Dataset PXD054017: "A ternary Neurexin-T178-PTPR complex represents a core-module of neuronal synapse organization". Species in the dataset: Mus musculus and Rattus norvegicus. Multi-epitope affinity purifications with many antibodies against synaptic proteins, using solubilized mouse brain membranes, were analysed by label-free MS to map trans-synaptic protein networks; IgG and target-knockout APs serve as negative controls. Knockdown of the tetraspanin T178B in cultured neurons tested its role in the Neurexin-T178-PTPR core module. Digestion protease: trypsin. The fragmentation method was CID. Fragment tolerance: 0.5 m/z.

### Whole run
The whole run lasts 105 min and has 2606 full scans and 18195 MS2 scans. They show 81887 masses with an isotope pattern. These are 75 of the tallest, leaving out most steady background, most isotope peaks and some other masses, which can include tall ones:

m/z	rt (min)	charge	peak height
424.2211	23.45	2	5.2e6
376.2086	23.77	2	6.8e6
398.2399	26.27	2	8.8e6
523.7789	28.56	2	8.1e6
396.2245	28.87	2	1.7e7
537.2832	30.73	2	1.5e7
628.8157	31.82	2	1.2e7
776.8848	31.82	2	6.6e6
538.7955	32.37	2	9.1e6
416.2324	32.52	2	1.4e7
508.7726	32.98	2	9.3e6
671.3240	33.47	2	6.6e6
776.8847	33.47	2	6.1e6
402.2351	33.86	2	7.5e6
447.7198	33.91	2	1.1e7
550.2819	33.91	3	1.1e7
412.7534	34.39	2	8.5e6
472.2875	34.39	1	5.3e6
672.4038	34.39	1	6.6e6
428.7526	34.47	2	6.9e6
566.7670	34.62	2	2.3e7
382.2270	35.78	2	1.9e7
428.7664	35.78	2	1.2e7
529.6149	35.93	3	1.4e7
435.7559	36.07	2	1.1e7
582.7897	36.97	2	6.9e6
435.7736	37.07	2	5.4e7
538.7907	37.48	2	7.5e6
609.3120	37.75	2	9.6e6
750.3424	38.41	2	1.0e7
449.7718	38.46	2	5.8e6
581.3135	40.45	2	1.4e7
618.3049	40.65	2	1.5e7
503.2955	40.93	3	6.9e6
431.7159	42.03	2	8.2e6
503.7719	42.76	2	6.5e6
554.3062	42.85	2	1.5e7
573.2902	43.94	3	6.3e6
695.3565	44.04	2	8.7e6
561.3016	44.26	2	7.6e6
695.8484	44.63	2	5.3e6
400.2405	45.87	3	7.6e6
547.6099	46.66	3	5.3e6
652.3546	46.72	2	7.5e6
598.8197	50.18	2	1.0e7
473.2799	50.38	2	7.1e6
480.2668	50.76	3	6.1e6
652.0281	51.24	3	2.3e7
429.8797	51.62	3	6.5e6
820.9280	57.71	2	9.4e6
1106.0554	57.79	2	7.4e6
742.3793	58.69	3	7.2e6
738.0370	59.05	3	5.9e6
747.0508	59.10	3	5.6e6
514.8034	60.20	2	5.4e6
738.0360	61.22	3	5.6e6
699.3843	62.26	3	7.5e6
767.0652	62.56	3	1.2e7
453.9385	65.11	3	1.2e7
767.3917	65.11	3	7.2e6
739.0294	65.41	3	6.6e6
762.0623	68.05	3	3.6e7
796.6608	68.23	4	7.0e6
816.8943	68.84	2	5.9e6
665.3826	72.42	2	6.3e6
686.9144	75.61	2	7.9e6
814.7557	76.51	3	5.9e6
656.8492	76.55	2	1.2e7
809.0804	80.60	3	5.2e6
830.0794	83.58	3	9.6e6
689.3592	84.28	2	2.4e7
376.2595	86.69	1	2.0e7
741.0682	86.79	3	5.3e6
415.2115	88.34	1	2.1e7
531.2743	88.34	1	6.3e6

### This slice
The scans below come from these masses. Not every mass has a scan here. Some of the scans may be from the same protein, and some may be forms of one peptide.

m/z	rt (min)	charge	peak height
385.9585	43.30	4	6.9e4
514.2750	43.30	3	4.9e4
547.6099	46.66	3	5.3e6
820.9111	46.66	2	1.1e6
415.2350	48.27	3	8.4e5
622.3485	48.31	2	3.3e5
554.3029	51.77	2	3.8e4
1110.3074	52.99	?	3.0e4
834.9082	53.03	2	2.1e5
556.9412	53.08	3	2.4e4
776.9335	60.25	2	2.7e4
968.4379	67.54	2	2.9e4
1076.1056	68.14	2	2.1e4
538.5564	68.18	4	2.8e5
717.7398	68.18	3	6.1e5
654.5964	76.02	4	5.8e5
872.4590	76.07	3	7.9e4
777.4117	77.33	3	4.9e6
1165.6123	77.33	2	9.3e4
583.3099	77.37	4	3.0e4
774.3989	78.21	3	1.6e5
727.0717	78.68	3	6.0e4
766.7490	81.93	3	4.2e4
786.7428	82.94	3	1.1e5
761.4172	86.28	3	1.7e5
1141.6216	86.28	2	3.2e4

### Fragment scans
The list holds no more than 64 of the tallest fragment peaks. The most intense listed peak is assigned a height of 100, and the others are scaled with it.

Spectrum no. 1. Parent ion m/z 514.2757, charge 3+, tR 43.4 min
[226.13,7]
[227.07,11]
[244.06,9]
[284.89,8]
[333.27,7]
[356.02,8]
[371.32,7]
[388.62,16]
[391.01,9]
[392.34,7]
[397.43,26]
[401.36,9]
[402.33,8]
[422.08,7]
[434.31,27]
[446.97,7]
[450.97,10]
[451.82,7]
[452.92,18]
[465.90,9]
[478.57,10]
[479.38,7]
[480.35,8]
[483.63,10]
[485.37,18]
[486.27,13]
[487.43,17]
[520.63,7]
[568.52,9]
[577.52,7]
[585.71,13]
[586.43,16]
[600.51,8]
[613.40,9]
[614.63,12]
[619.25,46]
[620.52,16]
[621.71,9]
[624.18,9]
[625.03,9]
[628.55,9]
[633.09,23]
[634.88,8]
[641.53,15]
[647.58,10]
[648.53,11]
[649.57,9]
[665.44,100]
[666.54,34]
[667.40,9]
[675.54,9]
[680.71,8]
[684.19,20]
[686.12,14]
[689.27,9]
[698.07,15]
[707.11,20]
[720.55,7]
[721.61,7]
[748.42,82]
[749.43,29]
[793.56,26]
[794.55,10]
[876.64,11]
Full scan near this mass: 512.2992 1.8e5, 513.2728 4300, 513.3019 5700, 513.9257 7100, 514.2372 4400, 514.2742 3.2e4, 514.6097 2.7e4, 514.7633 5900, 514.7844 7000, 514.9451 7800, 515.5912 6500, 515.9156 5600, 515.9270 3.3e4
Peaks accounted for: y5 = 665.44, y5++ = 333.27, y6 +K = 793.56, y6++ = 397.43, b5 = 619.25, b6 +E = 748.42, b7 +K = 876.64, b8++ +Y = 520.63, b9++ +N = 577.52, b10++ +Q = 641.53, b11++ +L = 698.07, y3-NH3 = 371.32, b2-H2O = 226.13, y4-NH3 or y11+++ = 485.37, y5 isotope = 666.54, b6 isotope = 749.43, y6 isotope = 794.55
Sequence: SRFDLEKYNQLK, 99%
From: Calcium uniporter protein, mitochondrial (Mcu, Q3UMR5)

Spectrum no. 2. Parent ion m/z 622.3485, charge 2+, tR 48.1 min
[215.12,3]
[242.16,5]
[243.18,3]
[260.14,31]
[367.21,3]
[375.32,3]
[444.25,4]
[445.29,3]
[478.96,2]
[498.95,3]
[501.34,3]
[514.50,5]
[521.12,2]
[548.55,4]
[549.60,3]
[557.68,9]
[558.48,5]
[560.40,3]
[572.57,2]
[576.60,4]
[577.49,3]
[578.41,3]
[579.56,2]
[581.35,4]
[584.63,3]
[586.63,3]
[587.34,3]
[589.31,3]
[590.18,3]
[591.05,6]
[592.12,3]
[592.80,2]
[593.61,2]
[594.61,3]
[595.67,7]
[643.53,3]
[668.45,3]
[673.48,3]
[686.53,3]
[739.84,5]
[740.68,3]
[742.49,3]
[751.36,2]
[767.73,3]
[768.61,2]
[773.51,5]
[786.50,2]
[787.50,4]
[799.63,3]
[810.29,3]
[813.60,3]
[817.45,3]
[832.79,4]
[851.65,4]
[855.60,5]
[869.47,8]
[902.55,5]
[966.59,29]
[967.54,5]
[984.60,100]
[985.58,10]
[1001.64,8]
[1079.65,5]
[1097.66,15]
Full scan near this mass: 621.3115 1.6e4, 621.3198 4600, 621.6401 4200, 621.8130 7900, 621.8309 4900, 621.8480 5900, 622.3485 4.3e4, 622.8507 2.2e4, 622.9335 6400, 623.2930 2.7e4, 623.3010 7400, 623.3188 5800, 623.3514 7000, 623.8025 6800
Peaks accounted for: y2 +LK = 260.14, y3 +D = 375.32, y6 +RLE = 773.51, y7 +E = 902.55, y8 +V = 1001.64, y9++ +L = 557.68, b7 = 869.47, b8 +D = 984.60, b9 +L = 1097.66, b8-H2O = 966.59, b9-H2O = 1079.65, a2 = 215.12, b8 isotope = 985.58
Sequence: ELVERLEDLK, 99%
From: Calcium uniporter protein, mitochondrial (Mcu, Q3UMR5)

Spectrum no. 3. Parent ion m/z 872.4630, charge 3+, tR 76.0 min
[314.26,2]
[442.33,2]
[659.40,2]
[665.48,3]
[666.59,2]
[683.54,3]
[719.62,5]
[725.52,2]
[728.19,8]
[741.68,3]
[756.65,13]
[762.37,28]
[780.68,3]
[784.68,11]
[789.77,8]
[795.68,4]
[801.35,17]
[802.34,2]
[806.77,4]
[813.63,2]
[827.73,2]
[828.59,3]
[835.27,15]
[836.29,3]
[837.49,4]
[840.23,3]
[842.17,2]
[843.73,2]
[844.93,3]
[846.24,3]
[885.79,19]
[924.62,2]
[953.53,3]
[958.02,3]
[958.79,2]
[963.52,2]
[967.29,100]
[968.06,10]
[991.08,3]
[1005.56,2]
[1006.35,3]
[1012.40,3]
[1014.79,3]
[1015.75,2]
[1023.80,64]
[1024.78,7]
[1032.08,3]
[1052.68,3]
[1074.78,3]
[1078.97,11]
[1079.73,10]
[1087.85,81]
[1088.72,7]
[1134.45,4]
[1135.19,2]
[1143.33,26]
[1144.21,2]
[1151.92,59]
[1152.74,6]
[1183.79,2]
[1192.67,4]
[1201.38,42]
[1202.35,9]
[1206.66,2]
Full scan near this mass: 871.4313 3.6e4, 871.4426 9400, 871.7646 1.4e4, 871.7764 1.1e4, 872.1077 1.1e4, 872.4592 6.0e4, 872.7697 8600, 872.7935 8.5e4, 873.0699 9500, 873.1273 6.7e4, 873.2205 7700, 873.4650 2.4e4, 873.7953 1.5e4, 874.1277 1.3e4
Peaks accounted for: y5 = 659.40, y7 +HQ = 924.62, y8 +Q = 1052.68, y11++ +C[Carbamidomethyl]IE = 728.19, y12++ +L = 784.68, y13++ +T = 835.27, y14++ +T = 885.79, y15++ +Y = 967.29, y16++ +L = 1023.80, y17++ +Q = 1087.85, y18++ +Q = 1151.92, y19++ +V = 1201.38, y19+++ = 801.35, b3 +TLV = 314.26, b4 +Q = 442.33, b6 +QL = 683.54, b6-H2O = 665.48, y17-H2O++ or y17-NH3++ = 1078.97
Sequence: TLVQQLYTTLC[Carbamidomethyl]IEQHQLNKER, 99%
From: Calcium uniporter protein, mitochondrial (Mcu, Q3UMR5)

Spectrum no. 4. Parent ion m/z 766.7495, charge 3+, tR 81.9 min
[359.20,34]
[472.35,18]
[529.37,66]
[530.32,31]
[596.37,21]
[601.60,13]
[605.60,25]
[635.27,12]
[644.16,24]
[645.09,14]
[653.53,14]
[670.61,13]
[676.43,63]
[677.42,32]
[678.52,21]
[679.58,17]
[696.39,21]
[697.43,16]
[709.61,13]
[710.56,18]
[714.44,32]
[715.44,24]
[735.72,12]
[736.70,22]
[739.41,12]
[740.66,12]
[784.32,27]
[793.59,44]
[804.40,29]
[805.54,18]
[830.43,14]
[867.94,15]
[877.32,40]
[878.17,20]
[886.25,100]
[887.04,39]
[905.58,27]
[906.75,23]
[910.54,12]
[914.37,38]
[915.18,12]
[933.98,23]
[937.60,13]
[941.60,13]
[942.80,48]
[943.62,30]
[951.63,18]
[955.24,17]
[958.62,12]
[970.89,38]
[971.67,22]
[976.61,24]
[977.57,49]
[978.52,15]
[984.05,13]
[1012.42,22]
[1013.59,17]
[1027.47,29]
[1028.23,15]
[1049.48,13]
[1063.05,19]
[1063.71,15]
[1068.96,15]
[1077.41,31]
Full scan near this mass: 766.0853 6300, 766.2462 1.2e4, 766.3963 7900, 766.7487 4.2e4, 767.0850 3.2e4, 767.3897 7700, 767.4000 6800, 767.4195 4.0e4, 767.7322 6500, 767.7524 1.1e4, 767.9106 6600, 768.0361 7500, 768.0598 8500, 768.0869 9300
Peaks accounted for: y3 +LAR = 359.20, y4 +I = 472.35, y5 +G = 529.37, y6 +F = 676.43, y7 +Q = 804.40, y8 +T = 905.58, y9 +A = 976.61, y11++ +YM[Oxidation] = 644.16, y16++ = 886.25, y17++ +L = 942.80, b6 = 714.44, b9 +GGL = 941.60, b17++ = 914.37, b18++ +I = 970.89, b20++ +LA = 1063.05, b6-H2O = 696.39, y5 isotope = 530.32, y6 isotope = 677.42, y7 isotope = 805.54
Sequence: TTLVLWGGLAYM[Oxidation]ATQFGILAR, 99%
From: Calcium uniporter protein, mitochondrial (Mcu, Q3UMR5)

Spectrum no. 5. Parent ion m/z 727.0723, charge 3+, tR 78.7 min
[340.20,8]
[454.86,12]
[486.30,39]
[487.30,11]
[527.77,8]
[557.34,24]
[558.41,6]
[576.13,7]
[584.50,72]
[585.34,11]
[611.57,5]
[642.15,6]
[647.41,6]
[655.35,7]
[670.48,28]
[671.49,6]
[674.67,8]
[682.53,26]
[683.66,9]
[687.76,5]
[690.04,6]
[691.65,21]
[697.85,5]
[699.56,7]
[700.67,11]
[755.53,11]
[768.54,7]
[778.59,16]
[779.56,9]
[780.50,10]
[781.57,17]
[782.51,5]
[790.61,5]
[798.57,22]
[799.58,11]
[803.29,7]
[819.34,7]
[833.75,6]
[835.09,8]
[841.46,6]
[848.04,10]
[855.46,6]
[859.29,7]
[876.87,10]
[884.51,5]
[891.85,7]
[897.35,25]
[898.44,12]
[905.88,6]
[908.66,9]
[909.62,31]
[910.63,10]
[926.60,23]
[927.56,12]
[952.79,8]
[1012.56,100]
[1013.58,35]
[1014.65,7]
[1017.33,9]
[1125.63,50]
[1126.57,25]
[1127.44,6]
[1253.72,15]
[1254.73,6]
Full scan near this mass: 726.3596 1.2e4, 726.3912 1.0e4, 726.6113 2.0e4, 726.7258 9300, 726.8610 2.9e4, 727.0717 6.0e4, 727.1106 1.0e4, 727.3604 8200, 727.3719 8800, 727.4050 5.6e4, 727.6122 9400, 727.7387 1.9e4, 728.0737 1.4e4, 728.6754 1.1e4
Peaks accounted for: y4 = 486.30, y5 +A = 557.34, y6 +L = 670.48, y7 +Q = 798.57, y8 +Q = 926.60, y9++ +K = 527.77, y10++ +L = 584.50, y11++ +D = 642.15, b5 = 655.35, b6 +L = 768.54, b8 +ED = 1012.56, b9 +L = 1125.63, b10 +K = 1253.72, b11++ +Q = 691.65, b12++ +Q = 755.53, b16++ = 952.79, b17++ +E = 1017.33, y7-H2O = 780.50, y7-NH3 = 781.57, y8-H2O = 908.66, y8-NH3 = 909.62, b11-H2O++ = 682.53, y4 isotope = 487.30, y5 isotope = 558.41, y6 isotope = 671.49, y7-NH3 isotope = 782.51, y7 isotope = 799.58, y8-NH3 isotope = 910.63, y8 isotope = 927.56, b8 isotope = 1013.58, b9 isotope = 1126.57, b10 isotope = 1254.73
Sequence: [Formyl]-ELVERLEDLKQQLAPLEK, 85%
From: Calcium uniporter protein, mitochondrial (Mcu, Q3UMR5)

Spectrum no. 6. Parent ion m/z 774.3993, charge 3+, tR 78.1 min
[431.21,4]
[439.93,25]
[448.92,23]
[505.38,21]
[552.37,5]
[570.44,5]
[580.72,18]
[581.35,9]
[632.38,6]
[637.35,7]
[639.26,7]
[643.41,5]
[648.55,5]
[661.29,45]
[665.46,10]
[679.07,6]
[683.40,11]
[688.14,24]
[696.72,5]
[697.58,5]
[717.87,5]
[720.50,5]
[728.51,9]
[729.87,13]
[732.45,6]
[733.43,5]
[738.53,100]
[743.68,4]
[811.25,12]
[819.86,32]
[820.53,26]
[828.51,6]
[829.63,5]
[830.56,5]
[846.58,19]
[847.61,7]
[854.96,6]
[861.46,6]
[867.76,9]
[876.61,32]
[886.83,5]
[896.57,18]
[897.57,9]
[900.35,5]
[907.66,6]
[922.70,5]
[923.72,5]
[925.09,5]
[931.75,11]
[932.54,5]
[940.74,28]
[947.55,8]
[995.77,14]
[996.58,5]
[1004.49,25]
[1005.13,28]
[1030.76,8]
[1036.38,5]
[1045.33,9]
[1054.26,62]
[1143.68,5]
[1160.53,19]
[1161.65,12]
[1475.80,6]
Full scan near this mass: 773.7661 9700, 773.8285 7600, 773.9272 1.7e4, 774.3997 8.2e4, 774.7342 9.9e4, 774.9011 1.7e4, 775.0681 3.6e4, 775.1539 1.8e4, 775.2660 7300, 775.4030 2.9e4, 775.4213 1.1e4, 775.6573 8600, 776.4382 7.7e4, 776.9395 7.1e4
Against scan 3, this peptide measures about 294.19 Da lighter. The peaks in common include scan 3's b6. Moved by the same mass, divided by the ion's charge: scan 3's y11++ to 580.72 (y9++ here), y12++ to 637.35 (y10++ here), y13++ to 688.14 (y11++ here), y14++ to 738.53 (y12++ here), y15++ to 819.86 (y13++ here).
Peaks accounted for: y5 = 639.26, y7 +EQ = 896.57, y7++ = 448.92, y8++ +I = 505.38, y9 +C[Trioxidation] = 1160.53, y9++ = 580.72, y10++ +L = 637.35, y11++ +T = 688.14, y12 +T = 1475.80, y12++ = 738.53, y13++ +Y = 819.86, y14++ +L = 876.61, y15++ +Q = 940.74, y16++ +Q = 1004.49, y17++ +V = 1054.26, b5 = 570.44, b6 +L = 683.40, b7 +Y = 846.58, b8 +T = 947.55, b5-H2O = 552.37, b6-H2O = 665.46, b7-H2O = 828.51, b10-H2O = 1143.68, b7 isotope = 847.61, y7 isotope = 897.57
Sequence: TLVQQLYTTLC[Trioxidation]IEQHQLNK, 90%
From: Calcium uniporter protein, mitochondrial (Mcu, Q3UMR5)

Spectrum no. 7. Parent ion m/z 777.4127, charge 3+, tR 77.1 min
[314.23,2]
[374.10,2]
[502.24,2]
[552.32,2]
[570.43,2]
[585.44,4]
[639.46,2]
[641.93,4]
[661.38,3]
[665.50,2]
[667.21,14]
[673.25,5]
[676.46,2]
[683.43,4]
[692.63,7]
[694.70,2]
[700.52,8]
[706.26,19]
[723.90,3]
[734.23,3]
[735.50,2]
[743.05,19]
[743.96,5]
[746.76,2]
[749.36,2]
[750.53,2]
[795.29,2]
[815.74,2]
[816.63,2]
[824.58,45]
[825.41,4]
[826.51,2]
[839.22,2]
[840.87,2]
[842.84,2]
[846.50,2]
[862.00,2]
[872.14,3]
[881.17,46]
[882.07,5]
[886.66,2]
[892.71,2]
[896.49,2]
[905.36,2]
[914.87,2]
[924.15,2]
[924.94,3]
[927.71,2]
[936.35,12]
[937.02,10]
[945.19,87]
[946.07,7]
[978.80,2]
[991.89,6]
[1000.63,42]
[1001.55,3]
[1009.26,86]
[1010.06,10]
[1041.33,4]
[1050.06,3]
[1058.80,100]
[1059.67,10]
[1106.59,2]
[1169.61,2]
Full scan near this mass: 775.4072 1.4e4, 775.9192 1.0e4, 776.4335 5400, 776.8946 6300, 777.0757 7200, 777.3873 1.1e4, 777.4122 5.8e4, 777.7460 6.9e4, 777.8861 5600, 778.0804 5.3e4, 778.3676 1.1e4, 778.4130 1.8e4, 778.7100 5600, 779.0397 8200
Compared with scan 6, the neutral mass is about 9.04 Da heavier. The peaks in common include that scan's b5, b6 and y5. Shifted by that mass, divided by the ion's charge: that scan's y9 to 1169.61, y9++ to 585.44, y10++ to 641.93, y11++ to 692.63, y12++ to 743.05.
Peaks accounted for: y5 = 639.46, y9 = 1169.61, y9++ = 585.44, y10++ +L = 641.93, y11++ +T = 692.63, y12++ +T = 743.05, y13++ +Y = 824.58, y14++ +L = 881.17, y15++ +Q = 945.19, y16++ +Q = 1009.26, y17++ +V = 1058.80, y17+++ = 706.26, b3 +TLV = 314.23, b5 +QQ = 570.43, b6 +L = 683.43, b11++ = 661.38, y16-H2O+++ = 667.21, y17-NH3+++ or y17-H2O+++ = 700.52, y15-H2O++ or y15-NH3++ = 936.35
Sequence: TLVQQLYTTLC[Carbamidomethyl]IEQHQLNK, 99%
From: Calcium uniporter protein, mitochondrial (Mcu, Q3UMR5)

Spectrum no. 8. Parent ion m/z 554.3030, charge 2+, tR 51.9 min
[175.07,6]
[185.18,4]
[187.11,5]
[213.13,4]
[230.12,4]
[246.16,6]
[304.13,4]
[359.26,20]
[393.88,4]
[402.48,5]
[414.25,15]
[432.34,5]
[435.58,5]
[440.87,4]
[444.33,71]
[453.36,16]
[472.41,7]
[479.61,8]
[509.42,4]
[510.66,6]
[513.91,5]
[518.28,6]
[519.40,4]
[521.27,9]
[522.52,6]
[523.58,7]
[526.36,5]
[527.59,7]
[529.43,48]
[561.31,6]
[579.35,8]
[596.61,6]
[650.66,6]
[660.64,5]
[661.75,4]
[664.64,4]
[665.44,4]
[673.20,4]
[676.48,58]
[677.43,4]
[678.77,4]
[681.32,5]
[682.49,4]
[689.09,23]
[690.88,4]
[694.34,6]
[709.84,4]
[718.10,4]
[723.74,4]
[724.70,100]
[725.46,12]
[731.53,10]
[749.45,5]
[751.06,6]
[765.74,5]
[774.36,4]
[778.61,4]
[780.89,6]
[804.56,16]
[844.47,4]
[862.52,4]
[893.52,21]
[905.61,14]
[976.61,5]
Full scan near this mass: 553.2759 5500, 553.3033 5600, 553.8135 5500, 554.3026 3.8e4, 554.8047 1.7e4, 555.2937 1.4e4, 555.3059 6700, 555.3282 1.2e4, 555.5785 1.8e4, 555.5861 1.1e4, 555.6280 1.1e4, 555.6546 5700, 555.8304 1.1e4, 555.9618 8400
Compared with scan 4, this peptide measures about 1190.64 Da lighter. Recurring here: that scan's y3, y4, y5, y6, y7, y8 and y9.
Peaks accounted for: y2 +AR = 246.16, y3 +L = 359.26, y4 +I = 472.41, y5 +G = 529.43, y6 +F = 676.48, y7 +Q = 804.56, y8 +T = 905.61, y8++ = 453.36, y9 +A = 976.61, b3 +MAT = 304.13, b4 +Q = 432.34, b5 +F = 579.35, b7 +GI = 749.45, b8 +L = 862.52, y8-H2O++ = 444.33, b2-H2O = 185.18, b4-H2O = 414.25, b5-H2O = 561.31, b7-H2O = 731.53, b8-H2O = 844.47, y6 isotope = 677.43
Sequence: MATQFGILAR, 99%
From: Calcium uniporter protein, mitochondrial (Mcu, Q3UMR5)

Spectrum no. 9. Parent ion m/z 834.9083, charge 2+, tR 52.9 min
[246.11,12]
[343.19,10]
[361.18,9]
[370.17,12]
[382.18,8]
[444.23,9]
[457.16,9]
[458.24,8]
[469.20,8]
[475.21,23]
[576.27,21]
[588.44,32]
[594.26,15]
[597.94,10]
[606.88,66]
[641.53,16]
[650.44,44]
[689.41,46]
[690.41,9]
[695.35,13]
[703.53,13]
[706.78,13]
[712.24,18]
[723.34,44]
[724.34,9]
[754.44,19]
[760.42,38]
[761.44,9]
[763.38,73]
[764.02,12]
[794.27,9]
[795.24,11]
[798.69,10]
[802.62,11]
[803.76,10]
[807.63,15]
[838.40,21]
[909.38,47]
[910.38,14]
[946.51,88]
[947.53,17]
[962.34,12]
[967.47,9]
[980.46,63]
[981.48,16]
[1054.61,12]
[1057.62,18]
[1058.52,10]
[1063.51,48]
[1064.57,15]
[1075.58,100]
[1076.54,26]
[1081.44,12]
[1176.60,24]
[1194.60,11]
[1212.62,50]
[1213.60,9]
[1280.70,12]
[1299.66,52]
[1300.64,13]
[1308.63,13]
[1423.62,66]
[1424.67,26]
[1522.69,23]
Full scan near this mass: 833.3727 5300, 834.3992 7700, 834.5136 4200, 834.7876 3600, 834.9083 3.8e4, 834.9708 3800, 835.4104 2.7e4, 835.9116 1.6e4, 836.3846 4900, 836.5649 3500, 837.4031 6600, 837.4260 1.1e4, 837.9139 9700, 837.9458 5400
Peaks accounted for: y2 +VK = 246.11, y3 +D = 361.18, y4 +N = 475.21, y5 +L = 588.44, y6 +T = 689.41, y7 +A = 760.42, y9 +DA = 946.51, y10 +E = 1075.58, y11 +H = 1212.62, y11++ = 606.88, y12 +S = 1299.66, y12++ = 650.44, y13++ +L = 706.78, y14++ +L = 763.38, b3 +[Formyl]-DLL = 370.17, b4 +S = 457.16, b5 +H = 594.26, b6 +E = 723.34, b7 +D = 838.40, b8 +A = 909.38, b9 +A = 980.46, b10 +T = 1081.44, b11 +L = 1194.60, b12 +N = 1308.63, b13 +D = 1423.62, b14 +V = 1522.69, y3-H2O = 343.19, y12-H2O++ = 641.53, b5-H2O = 576.27, b10-H2O = 1063.51, b11-H2O = 1176.60, a6 = 695.35, b11++ or y11-H2O++ = 597.94, y6 isotope = 690.41, b6 isotope = 724.34, y7 isotope = 761.44, b8 isotope = 910.38, y9 isotope = 947.53, b9 isotope = 981.48, b10-H2O isotope = 1064.57, y10 isotope = 1076.54, y11 isotope = 1213.60, y12 isotope = 1300.64, b13 isotope = 1424.67
Sequence: [Formyl]-DLLSHEDAATLNDVK, 85%
From: Calcium uniporter protein, mitochondrial (Mcu, Q3UMR5)

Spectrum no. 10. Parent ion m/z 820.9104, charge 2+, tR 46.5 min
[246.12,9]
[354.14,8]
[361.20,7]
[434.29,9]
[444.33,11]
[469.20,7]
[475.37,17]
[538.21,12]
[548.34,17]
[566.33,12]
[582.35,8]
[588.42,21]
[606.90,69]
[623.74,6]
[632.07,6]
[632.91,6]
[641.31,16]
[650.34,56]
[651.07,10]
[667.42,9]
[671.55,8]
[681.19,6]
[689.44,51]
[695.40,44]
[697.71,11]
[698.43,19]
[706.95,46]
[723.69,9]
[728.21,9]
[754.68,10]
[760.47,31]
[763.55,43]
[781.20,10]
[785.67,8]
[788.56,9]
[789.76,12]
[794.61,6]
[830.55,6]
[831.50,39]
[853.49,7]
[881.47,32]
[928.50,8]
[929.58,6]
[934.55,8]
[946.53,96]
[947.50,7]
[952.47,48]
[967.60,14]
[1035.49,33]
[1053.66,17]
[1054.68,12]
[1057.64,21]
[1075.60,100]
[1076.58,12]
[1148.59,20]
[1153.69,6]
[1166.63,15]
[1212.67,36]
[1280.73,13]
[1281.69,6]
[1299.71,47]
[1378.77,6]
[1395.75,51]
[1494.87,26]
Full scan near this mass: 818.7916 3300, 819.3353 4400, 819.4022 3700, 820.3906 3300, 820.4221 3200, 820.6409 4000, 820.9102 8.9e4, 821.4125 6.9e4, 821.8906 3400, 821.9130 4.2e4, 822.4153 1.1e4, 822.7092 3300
Relative to scan 9, the neutral mass is about 28.00 Da lighter. The peaks in common include scan 9's y9, y10, y11, y11++, y12, y12++, y13++ and y14++. Moved by the same mass: that scan's b5 to 566.33, b6 to 695.40, b8 to 881.47, b9 to 952.47, b10 to 1053.66.
Peaks accounted for: y2 +VK = 246.12, y3 +D = 361.20, y4 +N = 475.37, y5 +L = 588.42, y6 +T = 689.44, y7 +A = 760.47, y8 +A = 831.50, y9 +D = 946.53, y10 +E = 1075.60, y11 +H = 1212.67, y11++ = 606.90, y12 +S = 1299.71, y12++ = 650.34, y13++ +L = 706.95, y14++ +L = 763.55, b5 = 566.33, b6 +E = 695.40, b8 +DA = 881.47, b9 +A = 952.47, b10 +T = 1053.66, b11 +L = 1166.63, b12 +N = 1280.73, b13 +D = 1395.75, b14 +V = 1494.87, y6-H2O = 671.55, y9-H2O = 928.50, y10-H2O = 1057.64, y14-H2O++ = 754.68, b5-H2O = 548.34, b9-H2O = 934.55, b10-H2O = 1035.49, b11-H2O = 1148.59, b13-NH3 = 1378.77, a6 = 667.42, a8 = 853.49, y9 isotope = 947.50, b10 isotope = 1054.68, y10 isotope = 1076.58
Sequence: DLLSHEDAATLNDVK, 99%
From: Calcium uniporter protein, mitochondrial (Mcu, Q3UMR5)

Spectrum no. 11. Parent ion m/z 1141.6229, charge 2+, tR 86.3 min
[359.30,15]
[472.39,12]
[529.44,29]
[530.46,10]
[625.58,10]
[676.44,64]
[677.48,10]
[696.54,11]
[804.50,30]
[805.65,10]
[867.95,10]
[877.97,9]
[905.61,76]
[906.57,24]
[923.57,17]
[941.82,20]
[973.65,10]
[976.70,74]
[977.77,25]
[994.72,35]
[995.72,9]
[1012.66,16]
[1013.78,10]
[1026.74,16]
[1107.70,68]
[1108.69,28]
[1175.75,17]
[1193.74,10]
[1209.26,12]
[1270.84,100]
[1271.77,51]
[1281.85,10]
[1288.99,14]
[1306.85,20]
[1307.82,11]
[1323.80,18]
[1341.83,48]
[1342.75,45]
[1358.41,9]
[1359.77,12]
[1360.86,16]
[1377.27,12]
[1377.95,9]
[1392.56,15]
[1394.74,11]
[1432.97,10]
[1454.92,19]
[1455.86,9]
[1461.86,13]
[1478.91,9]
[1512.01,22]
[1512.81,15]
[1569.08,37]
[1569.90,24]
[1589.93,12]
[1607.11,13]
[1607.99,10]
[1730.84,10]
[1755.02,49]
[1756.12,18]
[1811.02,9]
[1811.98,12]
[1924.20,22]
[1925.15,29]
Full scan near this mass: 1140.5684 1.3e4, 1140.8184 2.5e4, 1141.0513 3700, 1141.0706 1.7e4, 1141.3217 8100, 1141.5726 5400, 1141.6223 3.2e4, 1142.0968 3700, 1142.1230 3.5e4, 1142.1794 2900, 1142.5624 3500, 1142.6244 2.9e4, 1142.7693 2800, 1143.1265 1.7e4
Relative to scan 4, this peptide measures about 16.00 Da lighter. Shared peaks include scan 4's b9, y3, y4, y5, y6, y7, y8 and y9.
Peaks accounted for: y3 +LAR = 359.30, y4 +I = 472.39, y5 +G = 529.44, y6 +F = 676.44, y7 +Q = 804.50, y8 +T = 905.61, y9 +A = 976.70, y10 +M = 1107.70, y11 +Y = 1270.84, y12 +A = 1341.83, y13 +L = 1454.92, y14 +G = 1512.01, y15 +G = 1569.08, y16 +W = 1755.02, b9 = 941.82, b10 +A = 1012.66, b11 +Y = 1175.75, b12 +M = 1306.85, b13 +A = 1377.95, b14 +T = 1478.91, b15 +Q = 1607.11, b17 +FG = 1811.02, b18 +I = 1924.20, y12-H2O = 1323.80, b6-H2O = 696.54, b9-H2O = 923.57, b10-H2O = 994.72, b13-H2O = 1359.77, b15-NH3 = 1589.93, y5 isotope = 530.46, y6 isotope = 677.48, y7 isotope = 805.65, y8 isotope = 906.57, y9 isotope = 977.77, b10-H2O isotope = 995.72, b10 isotope = 1013.78, y10 isotope = 1108.69, y11 isotope = 1271.77, b12 isotope = 1307.82, y12 isotope = 1342.75, y13 isotope = 1455.86, y14 isotope = 1512.81, y15 isotope = 1569.90, b15 isotope = 1607.99, y16 isotope = 1756.12, b17 isotope = 1811.98, b18 isotope = 1925.15
Sequence: TTLVLWGGLAYMATQFGILAR, 99%
From: Calcium uniporter protein, mitochondrial (Mcu, Q3UMR5)

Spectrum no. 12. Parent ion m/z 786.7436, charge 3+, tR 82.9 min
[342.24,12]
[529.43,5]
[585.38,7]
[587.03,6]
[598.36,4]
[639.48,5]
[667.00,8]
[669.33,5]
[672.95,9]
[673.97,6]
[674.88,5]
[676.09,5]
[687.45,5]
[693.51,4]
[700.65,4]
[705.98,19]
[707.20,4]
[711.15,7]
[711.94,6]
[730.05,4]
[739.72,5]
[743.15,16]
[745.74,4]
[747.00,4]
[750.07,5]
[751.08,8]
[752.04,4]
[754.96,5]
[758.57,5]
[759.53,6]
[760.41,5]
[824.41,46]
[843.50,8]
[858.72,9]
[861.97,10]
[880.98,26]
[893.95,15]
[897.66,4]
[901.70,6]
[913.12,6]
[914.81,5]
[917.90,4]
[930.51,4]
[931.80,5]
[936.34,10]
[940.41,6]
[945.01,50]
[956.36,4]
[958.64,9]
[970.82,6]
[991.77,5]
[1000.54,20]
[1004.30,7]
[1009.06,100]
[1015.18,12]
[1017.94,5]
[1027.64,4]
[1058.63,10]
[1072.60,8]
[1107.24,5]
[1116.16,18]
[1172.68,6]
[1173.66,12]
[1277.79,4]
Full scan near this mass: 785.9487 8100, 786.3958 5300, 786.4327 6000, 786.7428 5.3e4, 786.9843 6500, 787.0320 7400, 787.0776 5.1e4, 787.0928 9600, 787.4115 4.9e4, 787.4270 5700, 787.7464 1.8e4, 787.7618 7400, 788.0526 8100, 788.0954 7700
Against scan 7, the neutral mass is about 27.99 Da heavier. Recurring here: scan 7's y9++, y12++, y13++, y14++, y15++, y16++, y17++ and y17+++. Moved by the same mass: scan 7's b3 to 342.24, b6 to 711.15.
Peaks accounted for: y9++ = 585.38, y12++ +TTL = 743.15, y13++ +Y = 824.41, y14++ +L = 880.98, y15++ +Q = 945.01, y16++ +Q = 1009.06, y16+++ = 672.95, y17++ +V = 1058.63, y17+++ = 705.98, b3 +[Formyl]-TLV = 342.24, b6 +QQL = 711.15, y15-NH3++ or y15-H2O++ = 936.34
Sequence: [Formyl]-TLVQQLYTTLC[Carbamidomethyl]IEQHQLNK, 75% / T[Formyl]LVQQLYTTLC[Carbamidomethyl]IEQHQLNK, 10%
Same sequence; the site is what is uncertain.
From: Calcium uniporter protein, mitochondrial (Mcu, Q3UMR5), if the peptide is right

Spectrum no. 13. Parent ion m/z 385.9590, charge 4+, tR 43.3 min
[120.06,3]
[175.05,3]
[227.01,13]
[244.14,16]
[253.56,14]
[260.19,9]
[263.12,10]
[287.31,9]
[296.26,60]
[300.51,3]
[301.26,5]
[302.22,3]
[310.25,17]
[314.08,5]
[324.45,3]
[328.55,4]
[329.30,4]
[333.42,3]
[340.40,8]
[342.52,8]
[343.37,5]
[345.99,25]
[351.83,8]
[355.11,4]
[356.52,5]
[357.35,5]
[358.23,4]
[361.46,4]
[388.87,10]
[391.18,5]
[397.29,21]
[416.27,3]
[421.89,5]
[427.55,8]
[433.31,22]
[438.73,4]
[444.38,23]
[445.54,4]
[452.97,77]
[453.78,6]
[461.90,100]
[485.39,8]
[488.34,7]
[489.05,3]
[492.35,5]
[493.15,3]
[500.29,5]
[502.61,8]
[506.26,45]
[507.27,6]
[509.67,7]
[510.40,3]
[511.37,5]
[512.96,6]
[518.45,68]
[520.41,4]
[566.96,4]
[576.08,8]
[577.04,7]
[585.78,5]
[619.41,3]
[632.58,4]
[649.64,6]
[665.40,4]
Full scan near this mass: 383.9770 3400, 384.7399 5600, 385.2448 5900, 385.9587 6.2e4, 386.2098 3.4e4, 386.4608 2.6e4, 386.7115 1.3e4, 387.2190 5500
Same neutral mass as scan 1, at another charge and at about the same time. Shared peaks include scan 1's b5, y5 and y6++.
Peaks accounted for: y2 +LK = 260.19, y5 +YNQ = 665.40, y6++ +K = 397.29, y7++ +E = 461.90, y8++ +L = 518.45, y8+++ = 345.99, y9++ +D = 576.08, y10+++ +F = 433.31, b2 +SR = 244.14, b3 +F = 391.18, b4 +D = 506.26, b4++ = 253.56, b5 +L = 619.41, b5++ = 310.25, y7-H2O++ = 452.97, b2-NH3 = 227.01, y11+++ or y4-NH3 = 485.39, imm(F) = 120.06, b4 isotope = 507.27
Sequence: SRFDLEKYNQLK, 99%
From: Calcium uniporter protein, mitochondrial (Mcu, Q3UMR5)

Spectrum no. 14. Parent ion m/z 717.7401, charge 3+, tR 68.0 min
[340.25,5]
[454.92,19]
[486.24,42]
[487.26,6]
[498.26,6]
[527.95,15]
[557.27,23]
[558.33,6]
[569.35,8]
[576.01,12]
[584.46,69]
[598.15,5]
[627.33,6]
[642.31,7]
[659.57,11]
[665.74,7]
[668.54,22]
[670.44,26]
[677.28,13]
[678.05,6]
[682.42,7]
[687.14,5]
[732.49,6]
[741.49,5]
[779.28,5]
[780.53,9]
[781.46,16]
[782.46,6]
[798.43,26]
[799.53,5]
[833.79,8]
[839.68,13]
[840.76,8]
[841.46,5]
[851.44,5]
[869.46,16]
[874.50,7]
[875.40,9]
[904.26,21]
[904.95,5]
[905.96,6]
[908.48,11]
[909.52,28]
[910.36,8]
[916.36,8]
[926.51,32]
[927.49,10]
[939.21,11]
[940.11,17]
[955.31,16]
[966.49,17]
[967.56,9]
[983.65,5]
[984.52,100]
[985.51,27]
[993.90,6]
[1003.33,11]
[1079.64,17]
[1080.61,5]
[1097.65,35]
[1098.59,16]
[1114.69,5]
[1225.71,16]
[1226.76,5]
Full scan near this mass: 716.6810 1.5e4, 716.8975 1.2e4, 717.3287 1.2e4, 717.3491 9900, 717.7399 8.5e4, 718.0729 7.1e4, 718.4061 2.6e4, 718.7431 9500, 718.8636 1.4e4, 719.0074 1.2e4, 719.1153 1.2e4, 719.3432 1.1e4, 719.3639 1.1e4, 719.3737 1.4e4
Relative to scan 5, the neutral mass is about 28.00 Da lighter. The peaks in common include scan 5's y4, y5, y6, y7, y8, y9++ and y10++. Shifted by that mass, divided by the ion's charge: scan 5's b5 to 627.33, b8 to 984.52, b9 to 1097.65, b10 to 1225.71, b11++ to 677.28.
Peaks accounted for: y4 = 486.24, y5 +A = 557.27, y6 +L = 670.44, y7 +Q = 798.43, y8 +Q = 926.51, y9++ +K = 527.95, y10++ +L = 584.46, y15++ = 905.96, y16++ +V = 955.31, b5 = 627.33, b7 +LE = 869.46, b8 +D = 984.52, b9 +L = 1097.65, b10 +K = 1225.71, b11++ +Q = 677.28, b12++ +Q = 741.49, b14++ +LA = 833.79, b17++ +PLE = 1003.33, y7-H2O = 780.53, y7-NH3 = 781.46, y8-H2O = 908.48, y8-NH3 = 909.52, b7-H2O = 851.44, b8-H2O = 966.49, b11-H2O++ = 668.54, b12-H2O++ = 732.49, y4 isotope = 487.26, y5 isotope = 558.33, y7-NH3 isotope = 782.46, y7 isotope = 799.53, y8-NH3 isotope = 910.36, y8 isotope = 927.49, b8-H2O isotope = 967.56, b8 isotope = 985.51, b9 isotope = 1098.59, b10 isotope = 1226.76
Sequence: ELVERLEDLKQQLAPLEK, 99%
From: Calcium uniporter protein, mitochondrial (Mcu, Q3UMR5)

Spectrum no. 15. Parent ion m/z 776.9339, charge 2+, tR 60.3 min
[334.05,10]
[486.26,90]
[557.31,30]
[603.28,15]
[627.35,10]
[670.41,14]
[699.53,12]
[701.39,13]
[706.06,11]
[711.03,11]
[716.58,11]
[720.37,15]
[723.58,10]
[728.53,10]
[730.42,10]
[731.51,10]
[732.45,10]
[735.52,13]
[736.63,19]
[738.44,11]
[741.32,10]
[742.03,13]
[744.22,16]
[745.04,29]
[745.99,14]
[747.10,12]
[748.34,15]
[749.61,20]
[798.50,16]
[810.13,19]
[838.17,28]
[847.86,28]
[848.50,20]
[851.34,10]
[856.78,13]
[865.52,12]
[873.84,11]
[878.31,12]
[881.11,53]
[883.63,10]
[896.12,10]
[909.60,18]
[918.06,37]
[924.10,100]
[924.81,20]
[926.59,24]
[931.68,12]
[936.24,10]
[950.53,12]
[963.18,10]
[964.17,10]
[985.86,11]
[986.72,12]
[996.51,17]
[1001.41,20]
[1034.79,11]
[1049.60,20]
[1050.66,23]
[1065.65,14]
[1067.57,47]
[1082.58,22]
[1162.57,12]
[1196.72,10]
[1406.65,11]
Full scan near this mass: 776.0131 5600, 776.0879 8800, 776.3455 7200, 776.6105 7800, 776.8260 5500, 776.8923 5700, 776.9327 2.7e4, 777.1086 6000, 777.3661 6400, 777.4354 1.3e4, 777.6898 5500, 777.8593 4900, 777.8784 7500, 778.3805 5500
Against scan 5, this peptide measures about 626.34 Da lighter. The peaks in common include scan 5's y4, y5, y6, y7 and y8. Moved by the same mass: that scan's b10 to 627.35 (b5 here).
Peaks accounted for: y4 = 486.26, y5 +A = 557.31, y6 +L = 670.41, y7 +Q = 798.50, y8 +Q = 926.59, y9 +K[Formyl] = 1082.58, y12++ +EDL = 720.37, b5 = 627.35, b8 +QQL = 996.51, b9 +A = 1067.57, b12 +PLE = 1406.65, b6-NH3 = 738.44, b7-H2O = 865.52, b9-H2O = 1049.60
Sequence: LEDLK[Formyl]QQLAPLEK, 90%
From: Calcium uniporter protein, mitochondrial (Mcu, Q3UMR5)

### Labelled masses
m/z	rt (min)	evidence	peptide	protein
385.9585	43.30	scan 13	SRFDLEKYNQLK	Mcu
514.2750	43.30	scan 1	SRFDLEKYNQLK	Mcu
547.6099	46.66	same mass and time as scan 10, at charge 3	DLLSHEDAATLNDVK	Mcu
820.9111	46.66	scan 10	DLLSHEDAATLNDVK	Mcu
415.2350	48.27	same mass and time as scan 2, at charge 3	ELVERLEDLK	Mcu
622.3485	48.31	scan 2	ELVERLEDLK	Mcu
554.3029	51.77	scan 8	MATQFGILAR	Mcu
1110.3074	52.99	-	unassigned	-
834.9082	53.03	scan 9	[Formyl]-DLLSHEDAATLNDVK	Mcu
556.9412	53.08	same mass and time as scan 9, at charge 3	[Formyl]-DLLSHEDAATLNDVK	Mcu
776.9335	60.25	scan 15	LEDLK[Formyl]QQLAPLEK	Mcu
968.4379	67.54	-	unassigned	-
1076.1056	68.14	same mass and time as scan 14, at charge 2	ELVERLEDLKQQLAPLEK	Mcu
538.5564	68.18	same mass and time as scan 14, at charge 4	ELVERLEDLKQQLAPLEK	Mcu
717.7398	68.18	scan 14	ELVERLEDLKQQLAPLEK	Mcu
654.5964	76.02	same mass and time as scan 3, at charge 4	TLVQQLYTTLC[Carbamidomethyl]IEQHQLNKER	Mcu
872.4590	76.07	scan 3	TLVQQLYTTLC[Carbamidomethyl]IEQHQLNKER	Mcu
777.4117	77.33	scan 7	TLVQQLYTTLC[Carbamidomethyl]IEQHQLNK	Mcu
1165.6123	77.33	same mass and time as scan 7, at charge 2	TLVQQLYTTLC[Carbamidomethyl]IEQHQLNK	Mcu
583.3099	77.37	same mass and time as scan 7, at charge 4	TLVQQLYTTLC[Carbamidomethyl]IEQHQLNK	Mcu
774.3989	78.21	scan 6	TLVQQLYTTLC[Trioxidation]IEQHQLNK	Mcu
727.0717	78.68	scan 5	[Formyl]-ELVERLEDLKQQLAPLEK	Mcu
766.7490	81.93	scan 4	TTLVLWGGLAYM[Oxidation]ATQFGILAR	Mcu
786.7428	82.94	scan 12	[Formyl]-TLVQQLYTTLC[Carbamidomethyl]IEQHQLNK (uncertain)	Mcu, if the peptide is right
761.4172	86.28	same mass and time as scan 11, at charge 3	TTLVLWGGLAYMATQFGILAR	Mcu
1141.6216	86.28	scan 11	TTLVLWGGLAYMATQFGILAR	Mcu

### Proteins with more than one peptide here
- Scans 1, 2, 3, 4, 5, 6, 7, 8, 9, 10, 11, 13, 14 and 15: 9 peptides of Calcium uniporter protein, mitochondrial (Mcu, Q3UMR5). These scans cover residues 165-218, 231-251 and 309-320 of its 350 residues. Scan 12 may belong here too.